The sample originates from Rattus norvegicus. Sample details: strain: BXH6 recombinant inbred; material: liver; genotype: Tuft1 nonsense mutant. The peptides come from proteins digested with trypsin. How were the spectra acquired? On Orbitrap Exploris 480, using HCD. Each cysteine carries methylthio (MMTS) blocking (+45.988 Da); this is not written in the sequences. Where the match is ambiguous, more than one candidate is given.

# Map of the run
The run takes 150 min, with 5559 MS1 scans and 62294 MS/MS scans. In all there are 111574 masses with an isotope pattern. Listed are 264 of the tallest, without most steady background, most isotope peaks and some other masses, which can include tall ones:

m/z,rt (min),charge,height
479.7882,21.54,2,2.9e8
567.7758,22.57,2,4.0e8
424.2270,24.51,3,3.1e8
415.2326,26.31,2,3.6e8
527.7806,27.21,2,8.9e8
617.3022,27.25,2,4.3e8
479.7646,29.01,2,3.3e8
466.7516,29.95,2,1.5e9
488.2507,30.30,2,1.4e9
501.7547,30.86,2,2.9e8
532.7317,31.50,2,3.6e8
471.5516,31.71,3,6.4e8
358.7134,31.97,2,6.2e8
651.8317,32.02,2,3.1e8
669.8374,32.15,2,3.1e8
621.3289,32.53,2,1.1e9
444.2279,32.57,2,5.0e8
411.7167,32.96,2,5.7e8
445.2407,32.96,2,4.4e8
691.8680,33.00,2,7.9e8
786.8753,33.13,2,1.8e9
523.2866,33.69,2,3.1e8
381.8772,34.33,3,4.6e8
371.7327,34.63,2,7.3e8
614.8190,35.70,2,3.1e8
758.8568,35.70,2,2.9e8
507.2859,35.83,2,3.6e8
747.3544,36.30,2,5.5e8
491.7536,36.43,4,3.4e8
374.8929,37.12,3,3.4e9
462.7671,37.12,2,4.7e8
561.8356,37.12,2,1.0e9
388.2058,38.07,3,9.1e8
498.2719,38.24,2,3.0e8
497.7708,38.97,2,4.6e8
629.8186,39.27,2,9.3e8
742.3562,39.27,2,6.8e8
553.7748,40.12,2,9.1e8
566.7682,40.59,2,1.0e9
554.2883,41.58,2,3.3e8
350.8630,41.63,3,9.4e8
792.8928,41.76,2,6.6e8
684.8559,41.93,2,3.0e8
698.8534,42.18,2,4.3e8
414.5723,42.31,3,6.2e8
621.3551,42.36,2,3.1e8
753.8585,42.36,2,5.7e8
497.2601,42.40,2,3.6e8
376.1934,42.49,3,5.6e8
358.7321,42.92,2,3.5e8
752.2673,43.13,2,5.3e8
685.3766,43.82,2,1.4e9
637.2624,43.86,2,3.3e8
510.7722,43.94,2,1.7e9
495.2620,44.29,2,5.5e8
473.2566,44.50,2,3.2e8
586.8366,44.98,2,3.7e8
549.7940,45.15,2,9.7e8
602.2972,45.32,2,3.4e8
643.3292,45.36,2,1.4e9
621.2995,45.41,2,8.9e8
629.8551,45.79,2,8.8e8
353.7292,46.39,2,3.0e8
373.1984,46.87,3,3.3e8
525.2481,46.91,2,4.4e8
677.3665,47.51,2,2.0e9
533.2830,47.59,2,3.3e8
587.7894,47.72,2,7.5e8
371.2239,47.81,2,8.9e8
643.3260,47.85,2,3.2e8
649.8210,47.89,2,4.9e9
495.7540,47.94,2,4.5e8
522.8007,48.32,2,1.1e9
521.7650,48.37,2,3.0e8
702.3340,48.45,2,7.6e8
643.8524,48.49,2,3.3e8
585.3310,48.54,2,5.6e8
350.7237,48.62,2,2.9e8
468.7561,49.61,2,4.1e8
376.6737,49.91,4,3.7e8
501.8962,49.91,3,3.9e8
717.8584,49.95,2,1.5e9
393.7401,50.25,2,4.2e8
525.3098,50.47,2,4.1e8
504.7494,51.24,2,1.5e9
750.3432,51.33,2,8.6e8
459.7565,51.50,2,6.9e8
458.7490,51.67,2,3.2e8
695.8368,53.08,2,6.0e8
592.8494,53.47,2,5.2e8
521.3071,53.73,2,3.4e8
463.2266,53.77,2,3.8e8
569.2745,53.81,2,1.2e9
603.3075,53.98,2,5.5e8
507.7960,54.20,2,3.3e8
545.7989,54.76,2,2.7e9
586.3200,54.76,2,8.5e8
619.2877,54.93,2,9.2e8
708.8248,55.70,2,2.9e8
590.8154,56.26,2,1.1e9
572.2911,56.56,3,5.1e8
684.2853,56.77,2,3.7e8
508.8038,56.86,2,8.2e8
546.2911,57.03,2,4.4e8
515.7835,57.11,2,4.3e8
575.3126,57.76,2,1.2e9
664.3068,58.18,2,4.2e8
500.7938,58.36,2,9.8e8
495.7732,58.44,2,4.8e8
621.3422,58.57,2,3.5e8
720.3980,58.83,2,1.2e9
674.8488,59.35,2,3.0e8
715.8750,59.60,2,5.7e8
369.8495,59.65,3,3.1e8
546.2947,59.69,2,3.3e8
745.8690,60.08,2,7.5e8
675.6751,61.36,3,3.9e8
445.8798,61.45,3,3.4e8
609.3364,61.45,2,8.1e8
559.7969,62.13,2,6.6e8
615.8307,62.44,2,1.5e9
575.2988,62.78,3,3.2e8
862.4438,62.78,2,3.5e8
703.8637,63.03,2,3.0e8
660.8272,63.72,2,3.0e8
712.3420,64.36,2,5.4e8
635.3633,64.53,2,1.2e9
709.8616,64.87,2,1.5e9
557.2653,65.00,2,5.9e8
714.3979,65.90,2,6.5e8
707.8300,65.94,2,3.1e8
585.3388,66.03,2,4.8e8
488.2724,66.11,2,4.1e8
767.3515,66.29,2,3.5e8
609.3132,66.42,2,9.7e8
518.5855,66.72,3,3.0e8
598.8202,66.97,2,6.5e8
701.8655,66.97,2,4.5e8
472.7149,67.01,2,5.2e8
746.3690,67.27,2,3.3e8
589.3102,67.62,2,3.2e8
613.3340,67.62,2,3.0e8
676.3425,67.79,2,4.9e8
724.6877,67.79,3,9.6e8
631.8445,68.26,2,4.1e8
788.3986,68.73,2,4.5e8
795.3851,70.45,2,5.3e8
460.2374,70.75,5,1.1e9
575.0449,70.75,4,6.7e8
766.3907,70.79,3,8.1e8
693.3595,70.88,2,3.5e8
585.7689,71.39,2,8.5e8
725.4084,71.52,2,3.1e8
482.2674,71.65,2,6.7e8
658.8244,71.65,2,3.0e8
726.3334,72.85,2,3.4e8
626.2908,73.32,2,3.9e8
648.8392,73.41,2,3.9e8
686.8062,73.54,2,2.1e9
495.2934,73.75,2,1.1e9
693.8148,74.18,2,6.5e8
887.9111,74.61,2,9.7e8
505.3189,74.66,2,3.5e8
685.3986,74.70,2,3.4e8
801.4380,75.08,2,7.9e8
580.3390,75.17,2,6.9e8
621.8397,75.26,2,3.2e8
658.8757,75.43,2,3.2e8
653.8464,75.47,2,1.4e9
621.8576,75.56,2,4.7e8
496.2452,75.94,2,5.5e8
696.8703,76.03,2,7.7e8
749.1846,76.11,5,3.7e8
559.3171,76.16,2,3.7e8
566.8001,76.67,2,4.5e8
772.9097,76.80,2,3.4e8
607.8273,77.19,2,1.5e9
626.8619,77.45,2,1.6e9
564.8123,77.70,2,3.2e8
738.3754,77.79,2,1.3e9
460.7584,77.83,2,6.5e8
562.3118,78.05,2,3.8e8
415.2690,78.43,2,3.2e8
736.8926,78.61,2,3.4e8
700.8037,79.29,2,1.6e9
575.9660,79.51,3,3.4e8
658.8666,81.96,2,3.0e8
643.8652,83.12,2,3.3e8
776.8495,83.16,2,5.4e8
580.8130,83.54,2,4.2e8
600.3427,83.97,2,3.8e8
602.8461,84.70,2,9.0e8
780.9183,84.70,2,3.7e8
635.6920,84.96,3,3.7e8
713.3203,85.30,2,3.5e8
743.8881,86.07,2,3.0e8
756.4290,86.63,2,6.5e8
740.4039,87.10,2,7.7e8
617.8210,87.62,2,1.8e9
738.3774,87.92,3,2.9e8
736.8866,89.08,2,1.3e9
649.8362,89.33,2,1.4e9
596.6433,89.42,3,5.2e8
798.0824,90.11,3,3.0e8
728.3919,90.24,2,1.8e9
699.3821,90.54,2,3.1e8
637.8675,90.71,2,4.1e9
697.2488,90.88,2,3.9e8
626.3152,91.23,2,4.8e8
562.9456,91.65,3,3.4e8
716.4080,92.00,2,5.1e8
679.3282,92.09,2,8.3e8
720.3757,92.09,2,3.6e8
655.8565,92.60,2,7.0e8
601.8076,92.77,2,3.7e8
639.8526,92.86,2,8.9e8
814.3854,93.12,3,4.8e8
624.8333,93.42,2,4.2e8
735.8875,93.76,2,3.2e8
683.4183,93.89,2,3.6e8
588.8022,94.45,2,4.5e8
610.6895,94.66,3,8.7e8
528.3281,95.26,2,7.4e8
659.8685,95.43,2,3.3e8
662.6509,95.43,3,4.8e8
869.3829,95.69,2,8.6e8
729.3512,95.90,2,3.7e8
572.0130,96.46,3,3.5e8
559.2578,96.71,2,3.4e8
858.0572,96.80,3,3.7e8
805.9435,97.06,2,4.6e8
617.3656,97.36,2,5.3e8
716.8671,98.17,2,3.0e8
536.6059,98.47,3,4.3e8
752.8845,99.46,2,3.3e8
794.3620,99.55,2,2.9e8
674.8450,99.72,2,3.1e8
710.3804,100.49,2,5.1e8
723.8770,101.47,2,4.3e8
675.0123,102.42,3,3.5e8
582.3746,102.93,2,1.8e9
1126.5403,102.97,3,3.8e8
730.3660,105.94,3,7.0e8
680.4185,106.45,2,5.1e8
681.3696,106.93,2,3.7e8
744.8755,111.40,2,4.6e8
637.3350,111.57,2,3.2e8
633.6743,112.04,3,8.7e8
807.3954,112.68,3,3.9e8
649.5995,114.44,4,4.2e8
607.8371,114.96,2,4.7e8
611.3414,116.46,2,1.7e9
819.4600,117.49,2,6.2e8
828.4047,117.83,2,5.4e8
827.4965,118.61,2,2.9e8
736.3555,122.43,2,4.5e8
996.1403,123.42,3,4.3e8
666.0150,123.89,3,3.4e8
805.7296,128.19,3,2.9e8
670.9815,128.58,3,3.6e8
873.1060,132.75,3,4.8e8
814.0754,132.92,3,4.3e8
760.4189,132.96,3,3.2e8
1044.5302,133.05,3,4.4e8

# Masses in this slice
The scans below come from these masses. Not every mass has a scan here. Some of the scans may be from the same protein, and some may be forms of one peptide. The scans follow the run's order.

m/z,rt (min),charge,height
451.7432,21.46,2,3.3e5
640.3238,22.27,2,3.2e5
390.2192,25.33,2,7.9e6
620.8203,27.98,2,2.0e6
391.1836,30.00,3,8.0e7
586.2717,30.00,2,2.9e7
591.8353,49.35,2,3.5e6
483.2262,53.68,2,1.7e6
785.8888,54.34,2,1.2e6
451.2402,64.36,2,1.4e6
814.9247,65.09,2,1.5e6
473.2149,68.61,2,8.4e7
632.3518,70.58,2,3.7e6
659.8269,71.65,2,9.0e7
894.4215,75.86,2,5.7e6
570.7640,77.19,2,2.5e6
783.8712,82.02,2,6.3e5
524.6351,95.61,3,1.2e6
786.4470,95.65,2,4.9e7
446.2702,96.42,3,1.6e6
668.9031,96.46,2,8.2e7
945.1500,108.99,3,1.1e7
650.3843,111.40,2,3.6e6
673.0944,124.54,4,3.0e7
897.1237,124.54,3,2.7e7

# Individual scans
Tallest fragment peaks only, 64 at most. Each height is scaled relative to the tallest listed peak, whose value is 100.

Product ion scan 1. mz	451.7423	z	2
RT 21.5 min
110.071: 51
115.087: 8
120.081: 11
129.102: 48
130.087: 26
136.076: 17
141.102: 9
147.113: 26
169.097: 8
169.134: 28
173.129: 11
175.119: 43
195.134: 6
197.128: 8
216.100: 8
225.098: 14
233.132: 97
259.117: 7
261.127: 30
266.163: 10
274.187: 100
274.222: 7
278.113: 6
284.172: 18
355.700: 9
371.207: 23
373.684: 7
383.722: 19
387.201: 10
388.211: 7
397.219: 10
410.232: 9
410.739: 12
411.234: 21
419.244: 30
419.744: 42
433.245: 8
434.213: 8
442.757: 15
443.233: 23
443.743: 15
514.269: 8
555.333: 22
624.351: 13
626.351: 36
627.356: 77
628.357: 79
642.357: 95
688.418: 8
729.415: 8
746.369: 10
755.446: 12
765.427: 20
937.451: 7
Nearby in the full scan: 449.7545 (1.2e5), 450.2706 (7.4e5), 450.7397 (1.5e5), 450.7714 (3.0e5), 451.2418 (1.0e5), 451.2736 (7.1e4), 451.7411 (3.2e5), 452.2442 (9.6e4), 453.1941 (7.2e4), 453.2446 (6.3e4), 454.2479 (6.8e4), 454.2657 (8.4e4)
Peaks accounted for: 110.071 is Imm-H, 129.102 is y1-18, 130.087 is y1-17, 147.113 is y1, 197.128 is b2-64, 233.132 is a2, 261.127 is b2, 266.163 is y2-18, 284.172 is y2, 371.207 is y3, 419.744 is parent-64^2+, 443.233 is parent-17^2+, 514.269 is b5-18, 555.333 is y5, 624.351 is y6-18, 642.357 is y6, 755.446 is y7
Rank 1: M(ox)LSALSHK - confident, 99%

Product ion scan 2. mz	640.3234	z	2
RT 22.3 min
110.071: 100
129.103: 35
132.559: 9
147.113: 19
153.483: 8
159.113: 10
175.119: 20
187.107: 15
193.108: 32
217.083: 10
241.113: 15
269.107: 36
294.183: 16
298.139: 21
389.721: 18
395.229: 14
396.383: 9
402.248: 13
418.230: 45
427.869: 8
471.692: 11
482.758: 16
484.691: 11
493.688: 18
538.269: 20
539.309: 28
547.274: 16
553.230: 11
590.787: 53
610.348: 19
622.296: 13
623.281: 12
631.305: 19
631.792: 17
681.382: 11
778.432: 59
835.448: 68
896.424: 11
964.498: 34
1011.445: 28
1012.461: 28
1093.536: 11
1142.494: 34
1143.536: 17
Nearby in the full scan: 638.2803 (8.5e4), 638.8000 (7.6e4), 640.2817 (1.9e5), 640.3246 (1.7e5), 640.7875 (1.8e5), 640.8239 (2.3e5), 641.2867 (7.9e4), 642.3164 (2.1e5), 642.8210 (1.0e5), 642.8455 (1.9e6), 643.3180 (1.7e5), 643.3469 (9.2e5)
Peaks accounted for: 110.071 is Imm-H, 159.113 is a2, 175.119 is y1, 187.107 is b2, 217.083 is internal-SE, 298.139 is b3-18, 389.721 is y8^2+, 402.248 is y4, 418.230 is y9^2+, 482.758 is y10^2+, 538.269 is y11-18^2+, 539.309 is y5, 547.274 is y11^2+, 590.787 is y12^2+, 610.348 is y6, 681.382 is y7, 778.432 is y8, 835.448 is y9, 964.498 is y10, 1093.536 is y11
Rank 1: VSEEGPAAHAGVR - confident, 99%

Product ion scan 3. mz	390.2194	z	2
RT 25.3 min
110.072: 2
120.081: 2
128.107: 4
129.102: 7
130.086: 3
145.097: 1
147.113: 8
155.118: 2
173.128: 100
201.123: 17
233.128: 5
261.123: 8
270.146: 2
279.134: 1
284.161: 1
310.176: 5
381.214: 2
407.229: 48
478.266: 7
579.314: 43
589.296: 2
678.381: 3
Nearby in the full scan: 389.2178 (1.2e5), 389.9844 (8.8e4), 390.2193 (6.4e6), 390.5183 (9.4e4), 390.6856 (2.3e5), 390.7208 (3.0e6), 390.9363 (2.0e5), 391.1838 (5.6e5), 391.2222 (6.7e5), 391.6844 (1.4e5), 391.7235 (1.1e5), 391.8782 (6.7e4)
Peaks accounted for: 129.102 is y1-18, 130.086 is y1-17, 147.113 is y1, 173.128 is a2, 201.123 is b2, 233.128 is internal-PY-28, 261.123 is internal-PY, 270.146 is internal-TAP, 284.161 is b3-18, 310.176 is y2, 381.214 is parent-18^2+, 407.229 is y3, 478.266 is y4, 579.314 is y5, 678.381 is y6
Rank 1: TVTAPYK - confident, 99%

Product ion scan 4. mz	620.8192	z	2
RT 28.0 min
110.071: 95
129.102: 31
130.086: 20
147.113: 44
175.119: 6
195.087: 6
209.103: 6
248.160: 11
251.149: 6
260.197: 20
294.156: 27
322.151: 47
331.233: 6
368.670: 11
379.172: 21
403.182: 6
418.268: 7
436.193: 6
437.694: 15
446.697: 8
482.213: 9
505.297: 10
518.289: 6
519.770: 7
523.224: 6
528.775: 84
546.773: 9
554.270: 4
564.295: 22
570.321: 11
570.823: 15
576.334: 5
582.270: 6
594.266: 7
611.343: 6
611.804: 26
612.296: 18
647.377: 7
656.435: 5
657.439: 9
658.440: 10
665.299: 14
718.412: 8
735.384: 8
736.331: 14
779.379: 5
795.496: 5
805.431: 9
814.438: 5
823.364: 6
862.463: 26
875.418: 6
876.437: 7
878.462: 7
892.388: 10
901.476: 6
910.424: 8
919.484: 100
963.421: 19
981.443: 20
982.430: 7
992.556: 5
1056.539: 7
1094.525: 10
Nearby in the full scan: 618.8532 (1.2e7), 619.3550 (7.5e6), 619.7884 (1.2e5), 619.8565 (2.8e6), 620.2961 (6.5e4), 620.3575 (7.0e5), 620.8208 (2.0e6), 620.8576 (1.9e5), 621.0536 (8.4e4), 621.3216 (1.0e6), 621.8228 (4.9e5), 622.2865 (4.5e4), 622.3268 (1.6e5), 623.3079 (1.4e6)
Peaks accounted for: 110.071 is Imm-H, 129.102 is y1-18, 130.086 is y1-17, 147.113 is y1, 195.087 is internal-HG, 209.103 is internal-AH, 260.197 is y2, 294.156 is a3, 322.151 is b3, 331.233 is y3, 368.670 is b9^2+, 379.172 is b4, 403.182 is b10-18^2+, 418.268 is y4, 436.193 is b5, 446.697 is b11-18^2+, 482.213 is b12-18^2+, 505.297 is y5, 519.770 is y12-18^2+, 523.224 is b6, 528.775 is y12^2+, 564.295 is y13^2+, 576.334 is y6, 594.266 is b7, 611.804 is parent-18^2+, 612.296 is parent-17^2+, 647.377 is y7, 665.299 is b8, 718.412 is y8, 736.331 is b9, 805.431 is y9, 823.364 is b10, 862.463 is y10, 892.388 is b11-18, 901.476 is y11-18, 919.484 is y11, 963.421 is b12-18, 981.443 is b12, 1056.539 is y12, 1094.525 is b13
Rank 1: (ac)-AAHGGSAAASSALK - confident, 99%

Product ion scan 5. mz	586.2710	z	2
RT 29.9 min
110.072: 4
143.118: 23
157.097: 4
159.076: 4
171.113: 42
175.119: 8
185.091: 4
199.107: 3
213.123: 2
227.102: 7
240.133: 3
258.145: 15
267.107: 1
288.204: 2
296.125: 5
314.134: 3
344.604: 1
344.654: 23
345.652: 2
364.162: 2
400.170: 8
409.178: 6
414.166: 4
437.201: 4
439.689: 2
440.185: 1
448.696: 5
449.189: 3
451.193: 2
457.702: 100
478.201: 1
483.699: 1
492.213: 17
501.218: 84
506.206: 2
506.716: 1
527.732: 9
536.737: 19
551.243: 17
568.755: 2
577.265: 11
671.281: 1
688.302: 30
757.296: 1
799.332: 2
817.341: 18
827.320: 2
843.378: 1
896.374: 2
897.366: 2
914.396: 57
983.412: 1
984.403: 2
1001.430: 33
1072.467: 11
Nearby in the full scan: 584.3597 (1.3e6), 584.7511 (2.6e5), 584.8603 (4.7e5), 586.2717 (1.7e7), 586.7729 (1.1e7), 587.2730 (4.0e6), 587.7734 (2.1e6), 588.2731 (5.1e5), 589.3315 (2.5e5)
Peaks accounted for: 110.072 is Imm-H, 143.118 is a2, 157.097 is internal-SP-28, 159.076 is internal-AS, 171.113 is b2, 175.119 is y1, 185.091 is internal-SP, 199.107 is internal-PE-28, 227.102 is internal-PE, 240.133 is b3-18, 258.145 is b3, 267.107 is internal-EH, 288.204 is y2, 296.125 is internal-SPE-18, 314.134 is internal-SPE, 344.654 is y5^2+, 364.162 is internal-PEH, 400.170 is y6-18^2+, 409.178 is y6^2+, 437.201 is y3, 448.696 is y7-18^2+, 449.189 is y7-17^2+, 451.193 is internal-SPEH, 457.702 is y7^2+, 492.213 is y8-18^2+, 501.218 is y8^2+, 527.732 is y9-18^2+, 536.737 is y9^2+, 551.243 is y4, 577.265 is parent-18^2+, 671.281 is y5-17, 688.302 is y5, 799.332 is y6-18, 817.341 is y6, 897.366 is y7-17, 914.396 is y7, 983.412 is y8-18, 984.403 is y8-17, 1001.430 is y8, 1072.467 is y9
Rank 1: VASPEHNCLR - confident, 99%

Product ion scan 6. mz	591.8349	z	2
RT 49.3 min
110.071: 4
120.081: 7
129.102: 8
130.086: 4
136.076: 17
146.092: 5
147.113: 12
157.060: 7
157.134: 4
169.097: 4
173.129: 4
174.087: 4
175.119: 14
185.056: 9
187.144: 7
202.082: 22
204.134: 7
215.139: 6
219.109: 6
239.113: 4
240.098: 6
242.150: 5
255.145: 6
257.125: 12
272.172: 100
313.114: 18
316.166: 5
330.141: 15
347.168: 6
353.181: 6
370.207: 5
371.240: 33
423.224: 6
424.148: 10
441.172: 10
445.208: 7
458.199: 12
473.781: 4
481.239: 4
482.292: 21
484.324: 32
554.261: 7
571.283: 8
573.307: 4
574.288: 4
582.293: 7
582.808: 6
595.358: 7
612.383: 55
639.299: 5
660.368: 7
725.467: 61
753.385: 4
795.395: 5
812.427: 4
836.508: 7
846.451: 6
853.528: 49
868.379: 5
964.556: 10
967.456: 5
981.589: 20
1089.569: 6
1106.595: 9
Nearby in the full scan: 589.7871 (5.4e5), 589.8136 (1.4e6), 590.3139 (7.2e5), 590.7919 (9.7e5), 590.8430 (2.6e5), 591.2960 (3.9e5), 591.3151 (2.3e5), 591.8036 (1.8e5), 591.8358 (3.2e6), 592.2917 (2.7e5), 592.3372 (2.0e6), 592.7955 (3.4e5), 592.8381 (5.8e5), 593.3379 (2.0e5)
Peaks accounted for: 174.087 is a2, 175.119 is y1, 185.056 is b2-17, 202.082 is b2, 242.150 is internal-QL, 255.145 is y2-17, 257.125 is internal-QQ, 272.172 is y2, 313.114 is b3-17, 330.141 is b3, 370.207 is internal-QQL, 371.240 is y3, 441.172 is b4-17, 458.199 is b4, 484.324 is y4, 554.261 is b5-17, 571.283 is b5, 595.358 is y5-17, 612.383 is y5, 725.467 is y6, 795.395 is b7-17, 812.427 is b7, 853.528 is y7, 964.556 is y8-17, 981.589 is y8
Rank 1: SNQQLQLVPR - confident, 99%

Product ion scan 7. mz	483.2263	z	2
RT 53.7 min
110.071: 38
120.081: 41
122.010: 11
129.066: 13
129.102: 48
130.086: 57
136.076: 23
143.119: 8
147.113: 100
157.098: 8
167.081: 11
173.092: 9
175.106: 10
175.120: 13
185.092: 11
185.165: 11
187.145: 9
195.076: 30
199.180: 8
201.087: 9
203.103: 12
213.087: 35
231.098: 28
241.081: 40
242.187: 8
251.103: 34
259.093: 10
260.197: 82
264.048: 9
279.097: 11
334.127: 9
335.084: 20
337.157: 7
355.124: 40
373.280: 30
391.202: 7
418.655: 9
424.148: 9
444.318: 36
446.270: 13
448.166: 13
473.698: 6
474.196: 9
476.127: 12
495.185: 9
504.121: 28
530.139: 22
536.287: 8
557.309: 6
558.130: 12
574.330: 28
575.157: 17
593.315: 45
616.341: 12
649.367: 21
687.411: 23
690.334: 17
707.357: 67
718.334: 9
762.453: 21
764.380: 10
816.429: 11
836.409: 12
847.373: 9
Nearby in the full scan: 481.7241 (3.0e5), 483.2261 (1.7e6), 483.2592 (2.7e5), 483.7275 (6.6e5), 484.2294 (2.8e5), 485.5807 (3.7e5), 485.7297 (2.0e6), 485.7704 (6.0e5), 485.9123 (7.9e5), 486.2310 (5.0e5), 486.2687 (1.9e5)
Peaks accounted for: 129.102 is y1-18, 130.086 is y1-17, 147.113 is y1, 231.098 is a2, 241.081 is b2-18, 242.187 is y2-18, 259.093 is b2, 260.197 is y2, 264.048 is internal-NC, 334.127 is internal-CAI, 335.084 is internal-NCA, 355.124 is b3-18, 373.280 is y3, 444.318 is y4, 448.166 is internal-NCAI, 504.121 is b4-18, 575.157 is b5-18, 593.315 is y5, 690.334 is y6-17, 707.357 is y6
Rank 1: EENCAILK - confident, 99%

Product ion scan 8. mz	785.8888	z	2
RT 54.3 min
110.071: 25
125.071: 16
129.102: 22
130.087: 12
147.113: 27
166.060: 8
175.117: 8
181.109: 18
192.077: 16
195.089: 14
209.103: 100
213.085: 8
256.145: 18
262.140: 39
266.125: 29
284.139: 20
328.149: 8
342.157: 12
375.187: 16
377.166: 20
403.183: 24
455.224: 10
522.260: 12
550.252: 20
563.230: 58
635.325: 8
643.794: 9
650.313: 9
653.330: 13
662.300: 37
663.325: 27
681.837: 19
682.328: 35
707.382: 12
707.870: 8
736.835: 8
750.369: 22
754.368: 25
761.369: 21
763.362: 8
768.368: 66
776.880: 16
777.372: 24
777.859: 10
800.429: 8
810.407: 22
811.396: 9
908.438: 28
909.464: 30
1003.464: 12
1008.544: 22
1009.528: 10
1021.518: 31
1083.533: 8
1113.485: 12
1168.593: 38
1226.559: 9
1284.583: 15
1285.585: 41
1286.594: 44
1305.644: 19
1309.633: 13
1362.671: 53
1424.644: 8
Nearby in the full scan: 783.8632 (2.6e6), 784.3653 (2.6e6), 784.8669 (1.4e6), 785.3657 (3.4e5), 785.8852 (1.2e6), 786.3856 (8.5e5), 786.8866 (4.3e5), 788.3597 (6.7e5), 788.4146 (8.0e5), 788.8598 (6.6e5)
Peaks accounted for: 110.071 is Imm-H, 129.102 is y1-18, 130.087 is y1-17, 147.113 is y1, 181.109 is a2, 195.089 is internal-HG, 209.103 is b2, 262.140 is y2, 266.125 is b3, 342.157 is internal-GHF, 375.187 is a4, 377.166 is y3, 403.183 is b4, 522.260 is a5, 550.252 is b5, 563.230 is y5, 653.330 is y11^2+, 662.300 is y6, 681.837 is y12^2+, 750.369 is y13^2+, 761.369 is y7, 776.880 is parent-18^2+, 777.372 is parent-17^2+, 810.407 is b7, 908.438 is y8, 909.464 is b8, 1008.544 is b9, 1021.518 is y9, 1168.593 is y10, 1305.644 is y11, 1309.633 is b12, 1362.671 is y12, 1424.644 is b13
Rank 1: AHGHFLFVVGEDDK - confident, 99%

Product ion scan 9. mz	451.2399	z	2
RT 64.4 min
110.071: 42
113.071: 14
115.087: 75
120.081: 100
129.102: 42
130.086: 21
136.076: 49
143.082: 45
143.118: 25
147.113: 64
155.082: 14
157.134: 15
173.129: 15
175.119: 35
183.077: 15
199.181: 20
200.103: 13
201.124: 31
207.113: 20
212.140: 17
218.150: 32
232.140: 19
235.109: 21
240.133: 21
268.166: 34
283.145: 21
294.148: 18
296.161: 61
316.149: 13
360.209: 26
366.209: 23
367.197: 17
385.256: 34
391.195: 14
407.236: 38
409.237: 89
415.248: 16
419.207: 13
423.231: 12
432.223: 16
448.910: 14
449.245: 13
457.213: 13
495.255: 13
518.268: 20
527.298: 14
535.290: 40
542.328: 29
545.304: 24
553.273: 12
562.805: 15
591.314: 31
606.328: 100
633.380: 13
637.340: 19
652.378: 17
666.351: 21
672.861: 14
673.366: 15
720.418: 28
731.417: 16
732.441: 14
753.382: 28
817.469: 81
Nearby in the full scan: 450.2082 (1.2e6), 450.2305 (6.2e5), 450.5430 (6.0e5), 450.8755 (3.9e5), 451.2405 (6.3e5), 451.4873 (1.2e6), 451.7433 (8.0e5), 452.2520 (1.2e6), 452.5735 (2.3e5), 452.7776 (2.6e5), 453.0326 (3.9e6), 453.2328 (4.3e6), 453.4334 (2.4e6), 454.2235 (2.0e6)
Peaks accounted for: 129.102 is y1-18, 130.086 is y1-17, 147.113 is y1, 155.082 is a2, 183.077 is b2, 268.166 is a3, 294.148 is y2, 296.161 is b3, 360.209 is y6^2+, 367.197 is b4, 407.236 is y3, 495.255 is b5, 518.268 is y4-17, 535.290 is y4, 542.328 is y5-64, 591.314 is b6-17, 606.328 is y5
Rank 1: (pyro)-QAIAQLM(ox)K - fairly confident, 90%

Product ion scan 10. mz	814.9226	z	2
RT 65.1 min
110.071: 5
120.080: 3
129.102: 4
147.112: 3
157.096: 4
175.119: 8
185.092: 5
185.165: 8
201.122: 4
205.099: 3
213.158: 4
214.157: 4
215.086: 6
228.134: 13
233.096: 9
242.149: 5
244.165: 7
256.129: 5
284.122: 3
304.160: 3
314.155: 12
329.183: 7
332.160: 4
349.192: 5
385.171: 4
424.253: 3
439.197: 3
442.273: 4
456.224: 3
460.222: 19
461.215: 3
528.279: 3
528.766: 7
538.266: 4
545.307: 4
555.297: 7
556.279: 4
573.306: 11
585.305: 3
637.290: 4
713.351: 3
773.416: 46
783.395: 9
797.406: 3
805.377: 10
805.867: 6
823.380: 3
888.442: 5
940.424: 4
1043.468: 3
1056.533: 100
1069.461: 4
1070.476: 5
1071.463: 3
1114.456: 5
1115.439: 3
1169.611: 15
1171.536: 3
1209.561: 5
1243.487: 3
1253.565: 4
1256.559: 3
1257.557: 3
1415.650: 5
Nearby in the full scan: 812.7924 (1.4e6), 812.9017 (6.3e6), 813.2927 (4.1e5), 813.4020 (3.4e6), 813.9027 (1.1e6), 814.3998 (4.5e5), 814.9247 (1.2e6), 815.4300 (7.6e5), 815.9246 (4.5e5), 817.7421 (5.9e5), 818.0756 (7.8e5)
Peaks accounted for: 129.102 is y1-18, 147.112 is y1, 201.122 is internal-TV, 205.099 is a2, 214.157 is internal-QL-28, 215.086 is b2-18, 228.134 is internal-VQ, 233.096 is b2, 242.149 is internal-QL, 284.122 is internal-PAD, 314.155 is b3-18, 329.183 is internal-TVQ, 332.160 is b3, 460.222 is b4, 528.766 is y11^2+, 545.307 is a5, 555.297 is b5-18, 556.279 is b5-17, 573.306 is b5, 585.305 is y12^2+, 773.416 is y8, 888.442 is y9, 1056.533 is y11, 1169.611 is y12
Rank 1: MTVQLPADPGQASVSK - fairly confident, 90%

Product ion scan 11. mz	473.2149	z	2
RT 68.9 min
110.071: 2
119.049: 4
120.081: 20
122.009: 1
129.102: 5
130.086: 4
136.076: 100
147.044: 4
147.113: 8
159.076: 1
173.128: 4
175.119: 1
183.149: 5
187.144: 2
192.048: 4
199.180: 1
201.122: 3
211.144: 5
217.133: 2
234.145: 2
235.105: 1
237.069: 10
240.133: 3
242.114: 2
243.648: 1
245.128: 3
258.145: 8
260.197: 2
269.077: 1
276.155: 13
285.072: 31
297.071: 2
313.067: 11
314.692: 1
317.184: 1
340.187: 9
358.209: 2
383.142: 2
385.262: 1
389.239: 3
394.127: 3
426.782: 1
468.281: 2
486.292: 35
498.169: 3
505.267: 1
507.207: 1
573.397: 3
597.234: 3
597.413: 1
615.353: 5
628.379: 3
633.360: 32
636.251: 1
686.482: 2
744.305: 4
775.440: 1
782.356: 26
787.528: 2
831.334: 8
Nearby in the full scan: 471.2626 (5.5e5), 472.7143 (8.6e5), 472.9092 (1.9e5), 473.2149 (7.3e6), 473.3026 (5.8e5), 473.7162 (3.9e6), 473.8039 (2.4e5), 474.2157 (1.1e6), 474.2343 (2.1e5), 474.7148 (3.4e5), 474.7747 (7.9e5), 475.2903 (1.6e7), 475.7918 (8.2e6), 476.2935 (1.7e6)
Peaks accounted for: 120.081 is Imm-F, 129.102 is y1-18, 130.086 is y1-17, 136.076 is Imm-Y, 147.113 is y1, 183.149 is internal-PI-28, 211.144 is internal-PI, 217.133 is internal-FP-28, 243.648 is y4^2+, 245.128 is internal-FP, 258.145 is y2-18, 269.077 is internal-CF-28, 276.155 is y2, 285.072 is a2, 297.071 is internal-CF, 313.067 is b2, 317.184 is y5^2+, 340.187 is internal-PIE, 389.239 is y3, 394.127 is internal-CFP, 468.281 is y4-18, 486.292 is y4, 507.207 is internal-CFPI, 615.353 is y5-18, 633.360 is y5, 782.356 is y6
Rank 1: YCFPIEK - confident, 99%

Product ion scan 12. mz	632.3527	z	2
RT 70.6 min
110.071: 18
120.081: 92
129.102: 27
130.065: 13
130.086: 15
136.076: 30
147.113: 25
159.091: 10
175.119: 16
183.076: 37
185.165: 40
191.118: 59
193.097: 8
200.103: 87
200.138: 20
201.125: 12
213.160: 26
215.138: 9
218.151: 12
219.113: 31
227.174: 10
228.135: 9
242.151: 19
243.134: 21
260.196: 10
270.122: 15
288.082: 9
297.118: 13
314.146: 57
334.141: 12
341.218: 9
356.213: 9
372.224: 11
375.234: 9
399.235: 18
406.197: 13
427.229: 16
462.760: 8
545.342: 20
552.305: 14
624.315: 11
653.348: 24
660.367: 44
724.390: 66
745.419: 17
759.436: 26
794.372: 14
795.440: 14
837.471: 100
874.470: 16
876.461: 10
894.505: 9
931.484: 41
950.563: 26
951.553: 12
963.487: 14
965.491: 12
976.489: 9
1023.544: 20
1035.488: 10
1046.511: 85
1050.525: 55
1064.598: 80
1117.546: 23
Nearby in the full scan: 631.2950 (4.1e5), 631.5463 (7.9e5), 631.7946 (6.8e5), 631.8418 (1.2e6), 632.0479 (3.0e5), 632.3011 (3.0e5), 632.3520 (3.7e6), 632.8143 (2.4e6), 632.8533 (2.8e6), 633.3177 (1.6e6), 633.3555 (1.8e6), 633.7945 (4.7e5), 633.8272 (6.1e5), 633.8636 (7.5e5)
Peaks accounted for: 129.102 is y1-18, 130.086 is y1-17, 136.076 is Imm-Y, 147.113 is y1, 183.076 is b2-17, 200.103 is b2, 260.196 is y2, 297.118 is b3-17, 314.146 is b3, 341.218 is internal-NIL, 399.235 is a4, 406.197 is internal-YEL, 427.229 is b4, 552.305 is y4, 653.348 is y5, 724.390 is y6, 837.471 is y7, 950.563 is y8, 1064.598 is y9
Rank 1: AQNILATYELK - confident, 99%
Further peaks fit a co-eluting peptide: FADGDVDAVLSR, 2+, precursor 632.81. Ions: 175.119 is y1, 219.113 is b2, 334.141 is b3, 375.234 is y3, 545.342 is y5, 660.367 is y6, 759.436 is y7, 931.484 is y9, 1046.511 is y10, 1117.546 is y11

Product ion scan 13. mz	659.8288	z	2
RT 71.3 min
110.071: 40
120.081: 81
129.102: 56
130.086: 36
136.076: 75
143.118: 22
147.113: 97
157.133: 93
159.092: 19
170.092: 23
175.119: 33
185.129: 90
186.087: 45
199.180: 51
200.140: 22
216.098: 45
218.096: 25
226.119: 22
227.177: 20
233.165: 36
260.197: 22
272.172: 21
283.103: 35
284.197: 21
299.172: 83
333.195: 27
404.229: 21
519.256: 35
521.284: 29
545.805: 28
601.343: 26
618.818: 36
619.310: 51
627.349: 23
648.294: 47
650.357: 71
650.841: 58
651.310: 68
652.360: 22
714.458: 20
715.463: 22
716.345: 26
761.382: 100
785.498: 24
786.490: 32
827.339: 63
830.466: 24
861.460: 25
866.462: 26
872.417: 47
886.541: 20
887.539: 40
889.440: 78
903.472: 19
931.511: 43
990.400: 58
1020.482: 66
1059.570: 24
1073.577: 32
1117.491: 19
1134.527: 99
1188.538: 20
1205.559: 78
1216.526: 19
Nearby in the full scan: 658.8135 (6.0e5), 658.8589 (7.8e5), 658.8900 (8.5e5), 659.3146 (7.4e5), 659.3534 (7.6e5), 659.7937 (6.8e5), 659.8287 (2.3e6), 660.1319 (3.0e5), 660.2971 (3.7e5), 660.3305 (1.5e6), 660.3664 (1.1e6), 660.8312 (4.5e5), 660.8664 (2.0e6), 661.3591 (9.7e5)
Peaks accounted for: 129.102 is y1-18, 130.086 is y1-17, 147.113 is y1, 157.133 is a2, 159.092 is Imm-W, 185.129 is b2, 186.087 is internal-AN, 299.172 is b3, 333.195 is y2, 404.229 is y3, 519.256 is y4, 648.294 is y5, 651.310 is parent-17^2+, 761.382 is y6, 872.417 is y7-17, 889.440 is y7, 1020.482 is y8, 1117.491 is y9-17, 1134.527 is y9, 1188.538 is y10-17, 1205.559 is y10
Rank 1: IANMQLEDAWK - confident, 99%

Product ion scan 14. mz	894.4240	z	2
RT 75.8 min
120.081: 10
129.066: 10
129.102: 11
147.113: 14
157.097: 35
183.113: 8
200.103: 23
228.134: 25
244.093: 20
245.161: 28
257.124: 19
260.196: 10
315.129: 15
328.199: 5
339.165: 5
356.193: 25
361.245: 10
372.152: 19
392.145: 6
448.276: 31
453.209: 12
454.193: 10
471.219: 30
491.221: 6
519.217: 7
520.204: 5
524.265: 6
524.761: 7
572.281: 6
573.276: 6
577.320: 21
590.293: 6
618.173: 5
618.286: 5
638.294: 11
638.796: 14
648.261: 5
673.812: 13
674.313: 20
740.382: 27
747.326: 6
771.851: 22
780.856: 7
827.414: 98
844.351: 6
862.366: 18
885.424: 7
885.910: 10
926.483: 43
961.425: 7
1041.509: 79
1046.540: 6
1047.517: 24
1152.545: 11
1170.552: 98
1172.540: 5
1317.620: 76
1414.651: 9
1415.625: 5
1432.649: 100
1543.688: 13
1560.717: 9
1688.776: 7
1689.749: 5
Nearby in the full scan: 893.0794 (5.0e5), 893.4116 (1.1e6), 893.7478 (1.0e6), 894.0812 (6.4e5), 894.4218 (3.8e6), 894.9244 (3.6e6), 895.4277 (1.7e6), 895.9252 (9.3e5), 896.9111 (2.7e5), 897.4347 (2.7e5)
Peaks accounted for: 120.081 is Imm-F, 129.066 is internal-GA, 129.102 is a2, 147.113 is y1, 157.097 is b2, 200.103 is internal-AQ, 228.134 is b3, 244.093 is internal-QD, 257.124 is internal-GAQ, 260.196 is y2, 315.129 is internal-AQD, 328.199 is a4, 339.165 is b4-17, 356.193 is b4, 361.245 is y3, 372.152 is internal-GAQD, 392.145 is internal-DFE, 448.276 is y4, 453.209 is b5-18, 454.193 is b5-17, 471.219 is b5, 520.204 is internal-QDFE, 577.320 is y5, 590.293 is a6, 618.286 is b6, 740.382 is y6, 747.326 is b7, 771.851 is y13-18^2+, 780.856 is y13^2+, 827.414 is y7, 844.351 is b8-18, 885.910 is parent-17^2+, 926.483 is y8, 961.425 is b9, 1041.509 is y9, 1152.545 is y10-18, 1170.552 is y10, 1317.620 is y11, 1415.625 is y12-17, 1432.649 is y12, 1543.688 is y13-17, 1560.717 is y13, 1688.776 is y15
Rank 1: VGAQDFEDVSYESTLK - confident, 99%

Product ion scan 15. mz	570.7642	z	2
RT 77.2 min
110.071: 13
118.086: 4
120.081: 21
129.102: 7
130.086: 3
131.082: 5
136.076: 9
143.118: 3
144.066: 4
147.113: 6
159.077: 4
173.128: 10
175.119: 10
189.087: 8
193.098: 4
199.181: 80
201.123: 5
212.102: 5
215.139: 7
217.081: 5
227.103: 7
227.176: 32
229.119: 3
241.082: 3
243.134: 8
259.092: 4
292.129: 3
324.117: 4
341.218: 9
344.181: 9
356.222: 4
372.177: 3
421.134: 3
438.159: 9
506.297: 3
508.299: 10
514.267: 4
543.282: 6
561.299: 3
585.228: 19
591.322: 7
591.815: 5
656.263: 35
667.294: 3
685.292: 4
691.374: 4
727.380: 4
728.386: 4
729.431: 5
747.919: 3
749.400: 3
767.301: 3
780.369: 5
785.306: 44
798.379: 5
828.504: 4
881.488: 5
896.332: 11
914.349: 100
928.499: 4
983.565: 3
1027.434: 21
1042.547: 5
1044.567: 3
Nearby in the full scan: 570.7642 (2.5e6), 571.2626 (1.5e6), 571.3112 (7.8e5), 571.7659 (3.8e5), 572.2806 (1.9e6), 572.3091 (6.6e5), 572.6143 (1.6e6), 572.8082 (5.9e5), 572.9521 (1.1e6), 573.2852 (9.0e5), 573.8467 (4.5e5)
Peaks accounted for: 120.081 is Imm-F, 175.119 is y1, 199.181 is a2, 215.139 is internal-LE-28, 227.176 is b2, 241.082 is internal-EE-18, 243.134 is internal-LE, 259.092 is internal-EE, 324.117 is y2, 356.222 is b3, 372.177 is internal-LEE, 421.134 is y3-17, 438.159 is y3, 585.228 is y4, 656.263 is y5, 767.301 is y6-18, 785.306 is y6, 896.332 is y7-18, 914.349 is y7, 1027.434 is y8
Rank 1: LLEEAFNCR - confident, 99%

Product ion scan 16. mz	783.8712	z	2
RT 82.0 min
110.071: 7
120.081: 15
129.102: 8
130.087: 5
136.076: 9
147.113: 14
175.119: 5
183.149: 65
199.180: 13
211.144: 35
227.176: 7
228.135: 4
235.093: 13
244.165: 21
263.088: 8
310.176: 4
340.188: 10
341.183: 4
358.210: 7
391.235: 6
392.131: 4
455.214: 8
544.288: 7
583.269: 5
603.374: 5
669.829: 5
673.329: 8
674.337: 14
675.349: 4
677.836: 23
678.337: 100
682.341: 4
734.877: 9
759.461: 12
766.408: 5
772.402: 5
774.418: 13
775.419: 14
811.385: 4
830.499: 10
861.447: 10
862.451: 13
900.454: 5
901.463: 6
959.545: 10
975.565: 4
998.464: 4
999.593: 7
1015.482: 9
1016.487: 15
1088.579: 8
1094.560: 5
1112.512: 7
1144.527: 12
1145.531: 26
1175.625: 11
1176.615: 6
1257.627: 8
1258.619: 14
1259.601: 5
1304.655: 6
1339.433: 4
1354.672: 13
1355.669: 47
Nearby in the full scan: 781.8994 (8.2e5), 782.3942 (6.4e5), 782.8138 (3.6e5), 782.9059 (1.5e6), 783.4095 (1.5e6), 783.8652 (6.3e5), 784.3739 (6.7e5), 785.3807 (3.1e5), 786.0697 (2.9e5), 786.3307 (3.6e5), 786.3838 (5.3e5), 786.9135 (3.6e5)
Peaks accounted for: 129.102 is y1-18, 130.087 is y1-17, 147.113 is y1, 235.093 is a2, 263.088 is b2, 392.131 is b3, 603.374 is y5, 759.461 is y7, 830.499 is y8, 959.545 is y9, 1088.579 is y10, 1175.625 is y11, 1304.655 is y12
Rank 1: LCESEEAGVIETIK - fairly confident, 90%

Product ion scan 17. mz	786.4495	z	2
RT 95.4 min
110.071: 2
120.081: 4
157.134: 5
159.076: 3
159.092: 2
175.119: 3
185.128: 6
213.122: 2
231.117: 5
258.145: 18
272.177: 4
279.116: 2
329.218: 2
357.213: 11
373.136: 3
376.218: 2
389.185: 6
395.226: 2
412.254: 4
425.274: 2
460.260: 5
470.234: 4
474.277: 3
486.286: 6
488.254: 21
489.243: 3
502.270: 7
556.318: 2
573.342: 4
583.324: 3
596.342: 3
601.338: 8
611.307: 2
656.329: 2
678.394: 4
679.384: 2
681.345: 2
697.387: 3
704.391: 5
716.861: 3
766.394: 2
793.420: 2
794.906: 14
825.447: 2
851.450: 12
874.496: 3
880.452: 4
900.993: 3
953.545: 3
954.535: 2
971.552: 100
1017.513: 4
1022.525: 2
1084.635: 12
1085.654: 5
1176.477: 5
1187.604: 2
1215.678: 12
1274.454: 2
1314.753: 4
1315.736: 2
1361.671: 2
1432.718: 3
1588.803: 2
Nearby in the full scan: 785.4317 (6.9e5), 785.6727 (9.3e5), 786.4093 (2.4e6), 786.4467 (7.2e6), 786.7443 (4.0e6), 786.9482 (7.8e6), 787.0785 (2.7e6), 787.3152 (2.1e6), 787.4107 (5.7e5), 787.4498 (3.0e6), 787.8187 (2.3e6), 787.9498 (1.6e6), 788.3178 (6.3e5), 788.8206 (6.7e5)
Peaks accounted for: 159.076 is b2, 231.117 is internal-VM, 258.145 is b3, 329.218 is a4, 357.213 is b4, 376.218 is y3, 460.260 is a5, 488.254 is b5, 573.342 is a6, 583.324 is b6-18, 596.342 is internal-PGISQL, 601.338 is b6, 704.391 is y6, 874.496 is y8, 953.545 is y9-18, 971.552 is y9, 1084.635 is y10, 1215.678 is y11, 1314.753 is y12
Rank 1: TGVVMIPGISQLTQK - confident, 99%

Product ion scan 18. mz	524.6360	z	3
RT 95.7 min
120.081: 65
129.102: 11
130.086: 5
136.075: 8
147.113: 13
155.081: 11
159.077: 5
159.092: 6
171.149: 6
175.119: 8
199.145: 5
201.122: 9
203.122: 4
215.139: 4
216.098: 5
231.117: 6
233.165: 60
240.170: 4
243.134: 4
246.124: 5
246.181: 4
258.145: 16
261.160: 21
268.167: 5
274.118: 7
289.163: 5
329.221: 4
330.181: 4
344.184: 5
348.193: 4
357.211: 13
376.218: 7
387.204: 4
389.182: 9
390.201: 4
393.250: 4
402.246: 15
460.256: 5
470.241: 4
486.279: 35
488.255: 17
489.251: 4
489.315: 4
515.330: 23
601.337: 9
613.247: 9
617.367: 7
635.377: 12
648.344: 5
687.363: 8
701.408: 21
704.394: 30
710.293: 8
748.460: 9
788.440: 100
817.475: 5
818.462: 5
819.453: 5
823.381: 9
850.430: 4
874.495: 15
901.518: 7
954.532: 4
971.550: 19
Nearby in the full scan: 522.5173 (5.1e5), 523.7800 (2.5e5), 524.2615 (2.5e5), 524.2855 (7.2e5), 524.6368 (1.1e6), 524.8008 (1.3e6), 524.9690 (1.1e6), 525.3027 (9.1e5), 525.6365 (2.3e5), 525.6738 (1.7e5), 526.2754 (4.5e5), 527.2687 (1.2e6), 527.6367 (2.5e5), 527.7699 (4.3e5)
Same neutral mass as scan 17, in a different charge state and at about the same time. Shared peaks include that scan's b3, b4, b5, b6, y3, y6, y8 and y9.
Peaks accounted for: 129.102 is y1-18, 130.086 is y1-17, 147.113 is y1, 159.077 is b2, 258.145 is b3, 268.167 is internal-IPG, 329.221 is a4, 330.181 is internal-VVM, 344.184 is y6-17^2+, 357.211 is b4, 376.218 is y3, 387.204 is internal-GVVM, 460.256 is a5, 470.241 is b5-18, 486.279 is y9^2+, 488.255 is b5, 601.337 is b6, 617.367 is y5, 687.363 is y6-17, 704.394 is y6, 817.475 is y7, 874.495 is y8, 954.532 is y9-17, 971.550 is y9
Rank 1: TGVVMIPGISQLTQK - confident, 99%
Further peaks fit a co-eluting peptide: FLSWILNR, 2+, precursor 524.80. Ions: 175.119 is y1, 261.160 is b2, 289.163 is y2, 348.193 is b3, 402.246 is y3, 515.330 is y4, 701.408 is y5, 788.440 is y6, 901.518 is y7

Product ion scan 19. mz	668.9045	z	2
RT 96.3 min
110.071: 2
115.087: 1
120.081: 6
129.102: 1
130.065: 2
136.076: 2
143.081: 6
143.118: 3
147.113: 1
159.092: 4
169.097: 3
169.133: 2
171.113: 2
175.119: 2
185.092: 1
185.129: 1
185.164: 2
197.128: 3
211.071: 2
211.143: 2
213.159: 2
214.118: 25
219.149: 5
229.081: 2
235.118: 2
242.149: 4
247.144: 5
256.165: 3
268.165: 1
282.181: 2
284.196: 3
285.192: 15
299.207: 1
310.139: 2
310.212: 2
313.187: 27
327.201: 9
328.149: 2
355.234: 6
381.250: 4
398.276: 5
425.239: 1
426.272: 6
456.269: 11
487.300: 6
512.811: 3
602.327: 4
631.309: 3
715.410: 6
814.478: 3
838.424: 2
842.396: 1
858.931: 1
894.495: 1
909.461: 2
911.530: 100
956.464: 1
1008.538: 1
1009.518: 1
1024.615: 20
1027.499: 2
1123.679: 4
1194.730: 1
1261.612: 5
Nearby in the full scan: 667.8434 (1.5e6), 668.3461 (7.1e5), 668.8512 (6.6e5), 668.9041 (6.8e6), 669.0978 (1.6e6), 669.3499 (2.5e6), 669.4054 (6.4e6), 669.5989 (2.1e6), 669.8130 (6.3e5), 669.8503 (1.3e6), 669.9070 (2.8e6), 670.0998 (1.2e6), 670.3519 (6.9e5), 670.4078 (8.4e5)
Peaks accounted for: 115.087 is a2, 143.081 is b2, 143.118 is internal-AV-28, 169.133 is internal-PV-28, 171.113 is internal-AV, 175.119 is y1, 185.129 is internal-LA, 185.164 is internal-VL-28, 197.128 is internal-PV, 211.143 is internal-LP, 213.159 is internal-VL, 214.118 is b3, 242.149 is internal-AAV, 284.196 is internal-AVL, 285.192 is a4, 310.212 is internal-VLP, 313.187 is b4, 355.234 is internal-AAVL, 381.250 is internal-AVLP, 398.276 is a5, 425.239 is internal-PVLD, 426.272 is b5, 456.269 is y8^2+, 487.300 is y4, 512.811 is y9^2+, 602.327 is y5, 715.410 is y6, 814.478 is y7, 911.530 is y8, 1024.615 is y9, 1123.679 is y10, 1194.730 is y11
Rank 1: AAAVLPVLDLAQR - confident, 99%

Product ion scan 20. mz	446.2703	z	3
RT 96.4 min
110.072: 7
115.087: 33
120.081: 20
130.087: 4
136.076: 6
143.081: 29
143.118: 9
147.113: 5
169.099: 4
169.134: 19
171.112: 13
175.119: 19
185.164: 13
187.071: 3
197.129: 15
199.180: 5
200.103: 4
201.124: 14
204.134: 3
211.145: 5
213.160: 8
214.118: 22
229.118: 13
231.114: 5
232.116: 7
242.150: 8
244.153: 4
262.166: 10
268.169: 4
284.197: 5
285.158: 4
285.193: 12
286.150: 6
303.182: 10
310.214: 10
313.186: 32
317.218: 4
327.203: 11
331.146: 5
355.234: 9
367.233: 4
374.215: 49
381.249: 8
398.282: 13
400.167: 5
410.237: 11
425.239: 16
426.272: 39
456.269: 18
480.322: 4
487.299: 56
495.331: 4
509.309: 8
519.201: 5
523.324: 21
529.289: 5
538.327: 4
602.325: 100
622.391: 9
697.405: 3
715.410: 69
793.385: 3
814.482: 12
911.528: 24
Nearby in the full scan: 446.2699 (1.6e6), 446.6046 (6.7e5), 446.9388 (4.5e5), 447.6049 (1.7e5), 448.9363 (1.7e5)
The same neutral mass as scan 19, in a different charge state and at about the same time. Shared peaks include scan 19's b5, y1, y4, y5, y6, y7, y8 and y8^2+.
Peaks accounted for: 115.087 is a2, 143.081 is b2, 143.118 is internal-AV-28, 169.134 is internal-PV-28, 171.112 is internal-AV, 175.119 is y1, 185.164 is internal-VL-28, 197.129 is internal-PV, 200.103 is internal-AQ, 201.124 is internal-LD-28, 211.145 is internal-LP, 213.160 is internal-VL, 214.118 is b3, 229.118 is internal-LD, 242.150 is internal-AAV, 244.153 is y4^2+, 284.197 is internal-AVL, 285.193 is a4, 286.150 is y2-17, 310.214 is internal-VLP, 313.186 is b4, 355.234 is internal-AAVL, 374.215 is y3, 381.249 is internal-AVLP, 425.239 is internal-PVLD, 426.272 is b5, 456.269 is y8^2+, 487.299 is y4, 495.331 is a6, 523.324 is b6, 538.327 is internal-PVLDL, 602.325 is y5, 622.391 is b7, 697.405 is y6-18, 715.410 is y6, 814.482 is y7, 911.528 is y8
Rank 1: AAAVLPVLDLAQR - confident, 99%

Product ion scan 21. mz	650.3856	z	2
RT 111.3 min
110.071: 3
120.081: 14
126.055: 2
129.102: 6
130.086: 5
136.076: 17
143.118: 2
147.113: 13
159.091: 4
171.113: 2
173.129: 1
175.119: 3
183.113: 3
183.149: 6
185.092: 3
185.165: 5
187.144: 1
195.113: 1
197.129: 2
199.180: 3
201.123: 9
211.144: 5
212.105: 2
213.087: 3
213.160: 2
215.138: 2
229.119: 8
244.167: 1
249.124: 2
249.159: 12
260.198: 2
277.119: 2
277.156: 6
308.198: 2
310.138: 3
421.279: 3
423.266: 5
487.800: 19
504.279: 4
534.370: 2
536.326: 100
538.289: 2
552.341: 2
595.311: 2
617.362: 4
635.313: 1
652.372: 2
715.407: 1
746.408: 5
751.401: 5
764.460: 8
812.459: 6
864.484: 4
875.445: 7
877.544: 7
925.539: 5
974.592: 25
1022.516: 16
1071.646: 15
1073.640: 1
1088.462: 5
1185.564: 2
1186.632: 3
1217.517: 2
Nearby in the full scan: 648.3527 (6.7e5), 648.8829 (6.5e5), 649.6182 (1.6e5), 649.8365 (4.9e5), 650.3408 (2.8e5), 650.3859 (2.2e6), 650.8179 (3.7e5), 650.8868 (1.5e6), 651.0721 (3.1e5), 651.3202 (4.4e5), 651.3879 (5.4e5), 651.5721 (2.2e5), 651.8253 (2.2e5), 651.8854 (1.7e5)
Peaks accounted for: 129.102 is y1-18, 130.086 is y1-17, 136.076 is Imm-Y, 147.113 is y1, 183.149 is internal-PL-28, 185.092 is internal-DP-28, 195.113 is internal-PP, 201.123 is a2, 211.144 is internal-PL, 213.087 is internal-DP, 229.119 is b2, 249.159 is internal-YL-28, 260.198 is y2, 277.156 is internal-YL, 308.198 is internal-PPL, 310.138 is internal-DPP, 421.279 is internal-PPLI, 423.266 is y3, 487.800 is y8^2+, 534.370 is internal-PPLII, 536.326 is y9^2+, 538.289 is y4, 552.341 is internal-PLIID, 715.407 is internal-PLIIDY, 764.460 is y6, 877.544 is y7, 974.592 is y8, 1071.646 is y9
Rank 1: IDPPLIIDYLK - confident, 99%

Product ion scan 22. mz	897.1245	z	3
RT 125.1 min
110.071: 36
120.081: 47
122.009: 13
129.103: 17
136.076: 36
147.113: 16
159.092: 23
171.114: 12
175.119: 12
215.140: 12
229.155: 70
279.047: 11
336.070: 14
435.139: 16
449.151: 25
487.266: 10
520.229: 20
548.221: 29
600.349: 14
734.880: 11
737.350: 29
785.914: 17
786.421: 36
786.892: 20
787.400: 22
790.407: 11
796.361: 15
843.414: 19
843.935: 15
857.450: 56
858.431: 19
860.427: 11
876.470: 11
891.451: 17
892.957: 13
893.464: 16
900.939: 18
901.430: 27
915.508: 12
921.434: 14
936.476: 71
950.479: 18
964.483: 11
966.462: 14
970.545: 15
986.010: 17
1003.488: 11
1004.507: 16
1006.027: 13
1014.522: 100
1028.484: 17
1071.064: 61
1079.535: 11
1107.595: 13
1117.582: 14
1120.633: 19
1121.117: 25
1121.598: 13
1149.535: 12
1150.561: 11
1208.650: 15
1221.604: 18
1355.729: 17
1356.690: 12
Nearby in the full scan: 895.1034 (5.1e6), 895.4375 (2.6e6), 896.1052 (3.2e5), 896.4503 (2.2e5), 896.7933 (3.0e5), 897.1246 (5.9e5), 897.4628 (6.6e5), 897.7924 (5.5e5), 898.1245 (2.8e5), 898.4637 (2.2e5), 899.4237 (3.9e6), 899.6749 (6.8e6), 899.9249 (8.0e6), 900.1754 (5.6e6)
Peaks accounted for: 110.071 is Imm-H, 120.081 is Imm-F, 129.103 is y1-18, 136.076 is Imm-Y, 147.113 is y1, 159.092 is Imm-W, 734.880 is y12^2+, 737.350 is b12^2+, 786.892 is b13^2+, 787.400 is b13^2+ isotope, 790.407 is y6, 843.414 is b14^2+, 843.935 is y14^2+, 891.451 is parent-17^3+, 900.939 is b15^2+, 950.479 is b16^2+, 1003.488 is b8, 1004.507 is y8, 1117.582 is y9, 1150.561 is b9, 1221.604 is b10
Rank 1: RPVPEYFNFAHDVLDVWSQLEK - fairly confident, 90%
Further peaks fit a co-eluting peptide: LGCEVLGVSVDSQFTHLAWINTPR, 3+, precursor 896.78. Ions: 171.114 is b2, 175.119 is y1, 449.151 is b4, 487.266 is y4, 548.221 is b5, 600.349 is y5, 970.545 is y8, 1208.650 is y10, 1355.729 is y11

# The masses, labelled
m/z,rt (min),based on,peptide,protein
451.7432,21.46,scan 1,M(ox)LSALSHK,Parp14
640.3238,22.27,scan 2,VSEEGPAAHAGVR,Scrib
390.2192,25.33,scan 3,TVTAPYK,Acsm5
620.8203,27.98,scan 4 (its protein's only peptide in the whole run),(ac)-AAHGGSAAASSALK,Ubxn7 (rests on one peptide)
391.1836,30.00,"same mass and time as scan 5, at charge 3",VASPEHNCLR,Acsm5
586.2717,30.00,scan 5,VASPEHNCLR,Acsm5
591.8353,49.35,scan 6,SNQQLQLVPR,Parp14
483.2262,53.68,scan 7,EENCAILK,Thop1
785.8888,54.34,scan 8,AHGHFLFVVGEDDK,Baat
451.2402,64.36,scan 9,(pyro)-QAIAQLM(ox)K,Baat
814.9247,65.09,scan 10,MTVQLPADPGQASVSK,Parp14
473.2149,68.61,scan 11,YCFPIEK,Baat
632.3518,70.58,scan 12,AQNILATYELK,Parp14
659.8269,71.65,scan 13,IANMQLEDAWK,Parp14
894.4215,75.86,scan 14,VGAQDFEDVSYESTLK,Thop1
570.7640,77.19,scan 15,LLEEAFNCR,Thop1
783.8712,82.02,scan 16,LCESEEAGVIETIK,Ttc39c
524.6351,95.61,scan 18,TGVVMIPGISQLTQK,Acsm5
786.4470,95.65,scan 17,TGVVMIPGISQLTQK,Acsm5
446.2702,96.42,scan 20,AAAVLPVLDLAQR,Ndufv2
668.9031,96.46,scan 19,AAAVLPVLDLAQR,Ndufv2
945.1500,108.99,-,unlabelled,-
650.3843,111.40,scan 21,IDPPLIIDYLK,Parp14
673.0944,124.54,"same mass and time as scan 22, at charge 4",RPVPEYFNFAHDVLDVWSQLEK,Acsm5
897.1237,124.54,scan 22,RPVPEYFNFAHDVLDVWSQLEK,Acsm5

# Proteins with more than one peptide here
- Scans 1, 6, 10, 12, 13 and 21: 6 peptides of Poly [ADP-ribose] polymerase (Parp14, F1LZ05). These scans cover residues 85-100, 209-218, 554-564, 585-592, 670-680 and 1537-1547 of its 1787 residues.
- Scans 3, 5, 17, 18 and 22: 4 peptides of Acyl-coenzyme A synthetase ACSM5, mitochondrial (Acsm5, Q6AYT9). These scans cover residues 46-67, 137-151, 208-217 and 541-547 of its 578 residues.
- Scans 7, 14 and 15: 3 peptides of Thimet oligopeptidase (Thop1, P24155). These scans cover residues 51-66, 239-247 and 250-257 of its 687 residues.
- Scans 8, 9 and 11: 3 peptides of Bile acid-CoA:amino acid N-acyltransferase (Baat, Q63276). These scans cover residues 309-329 and 339-346 of its 420 residues.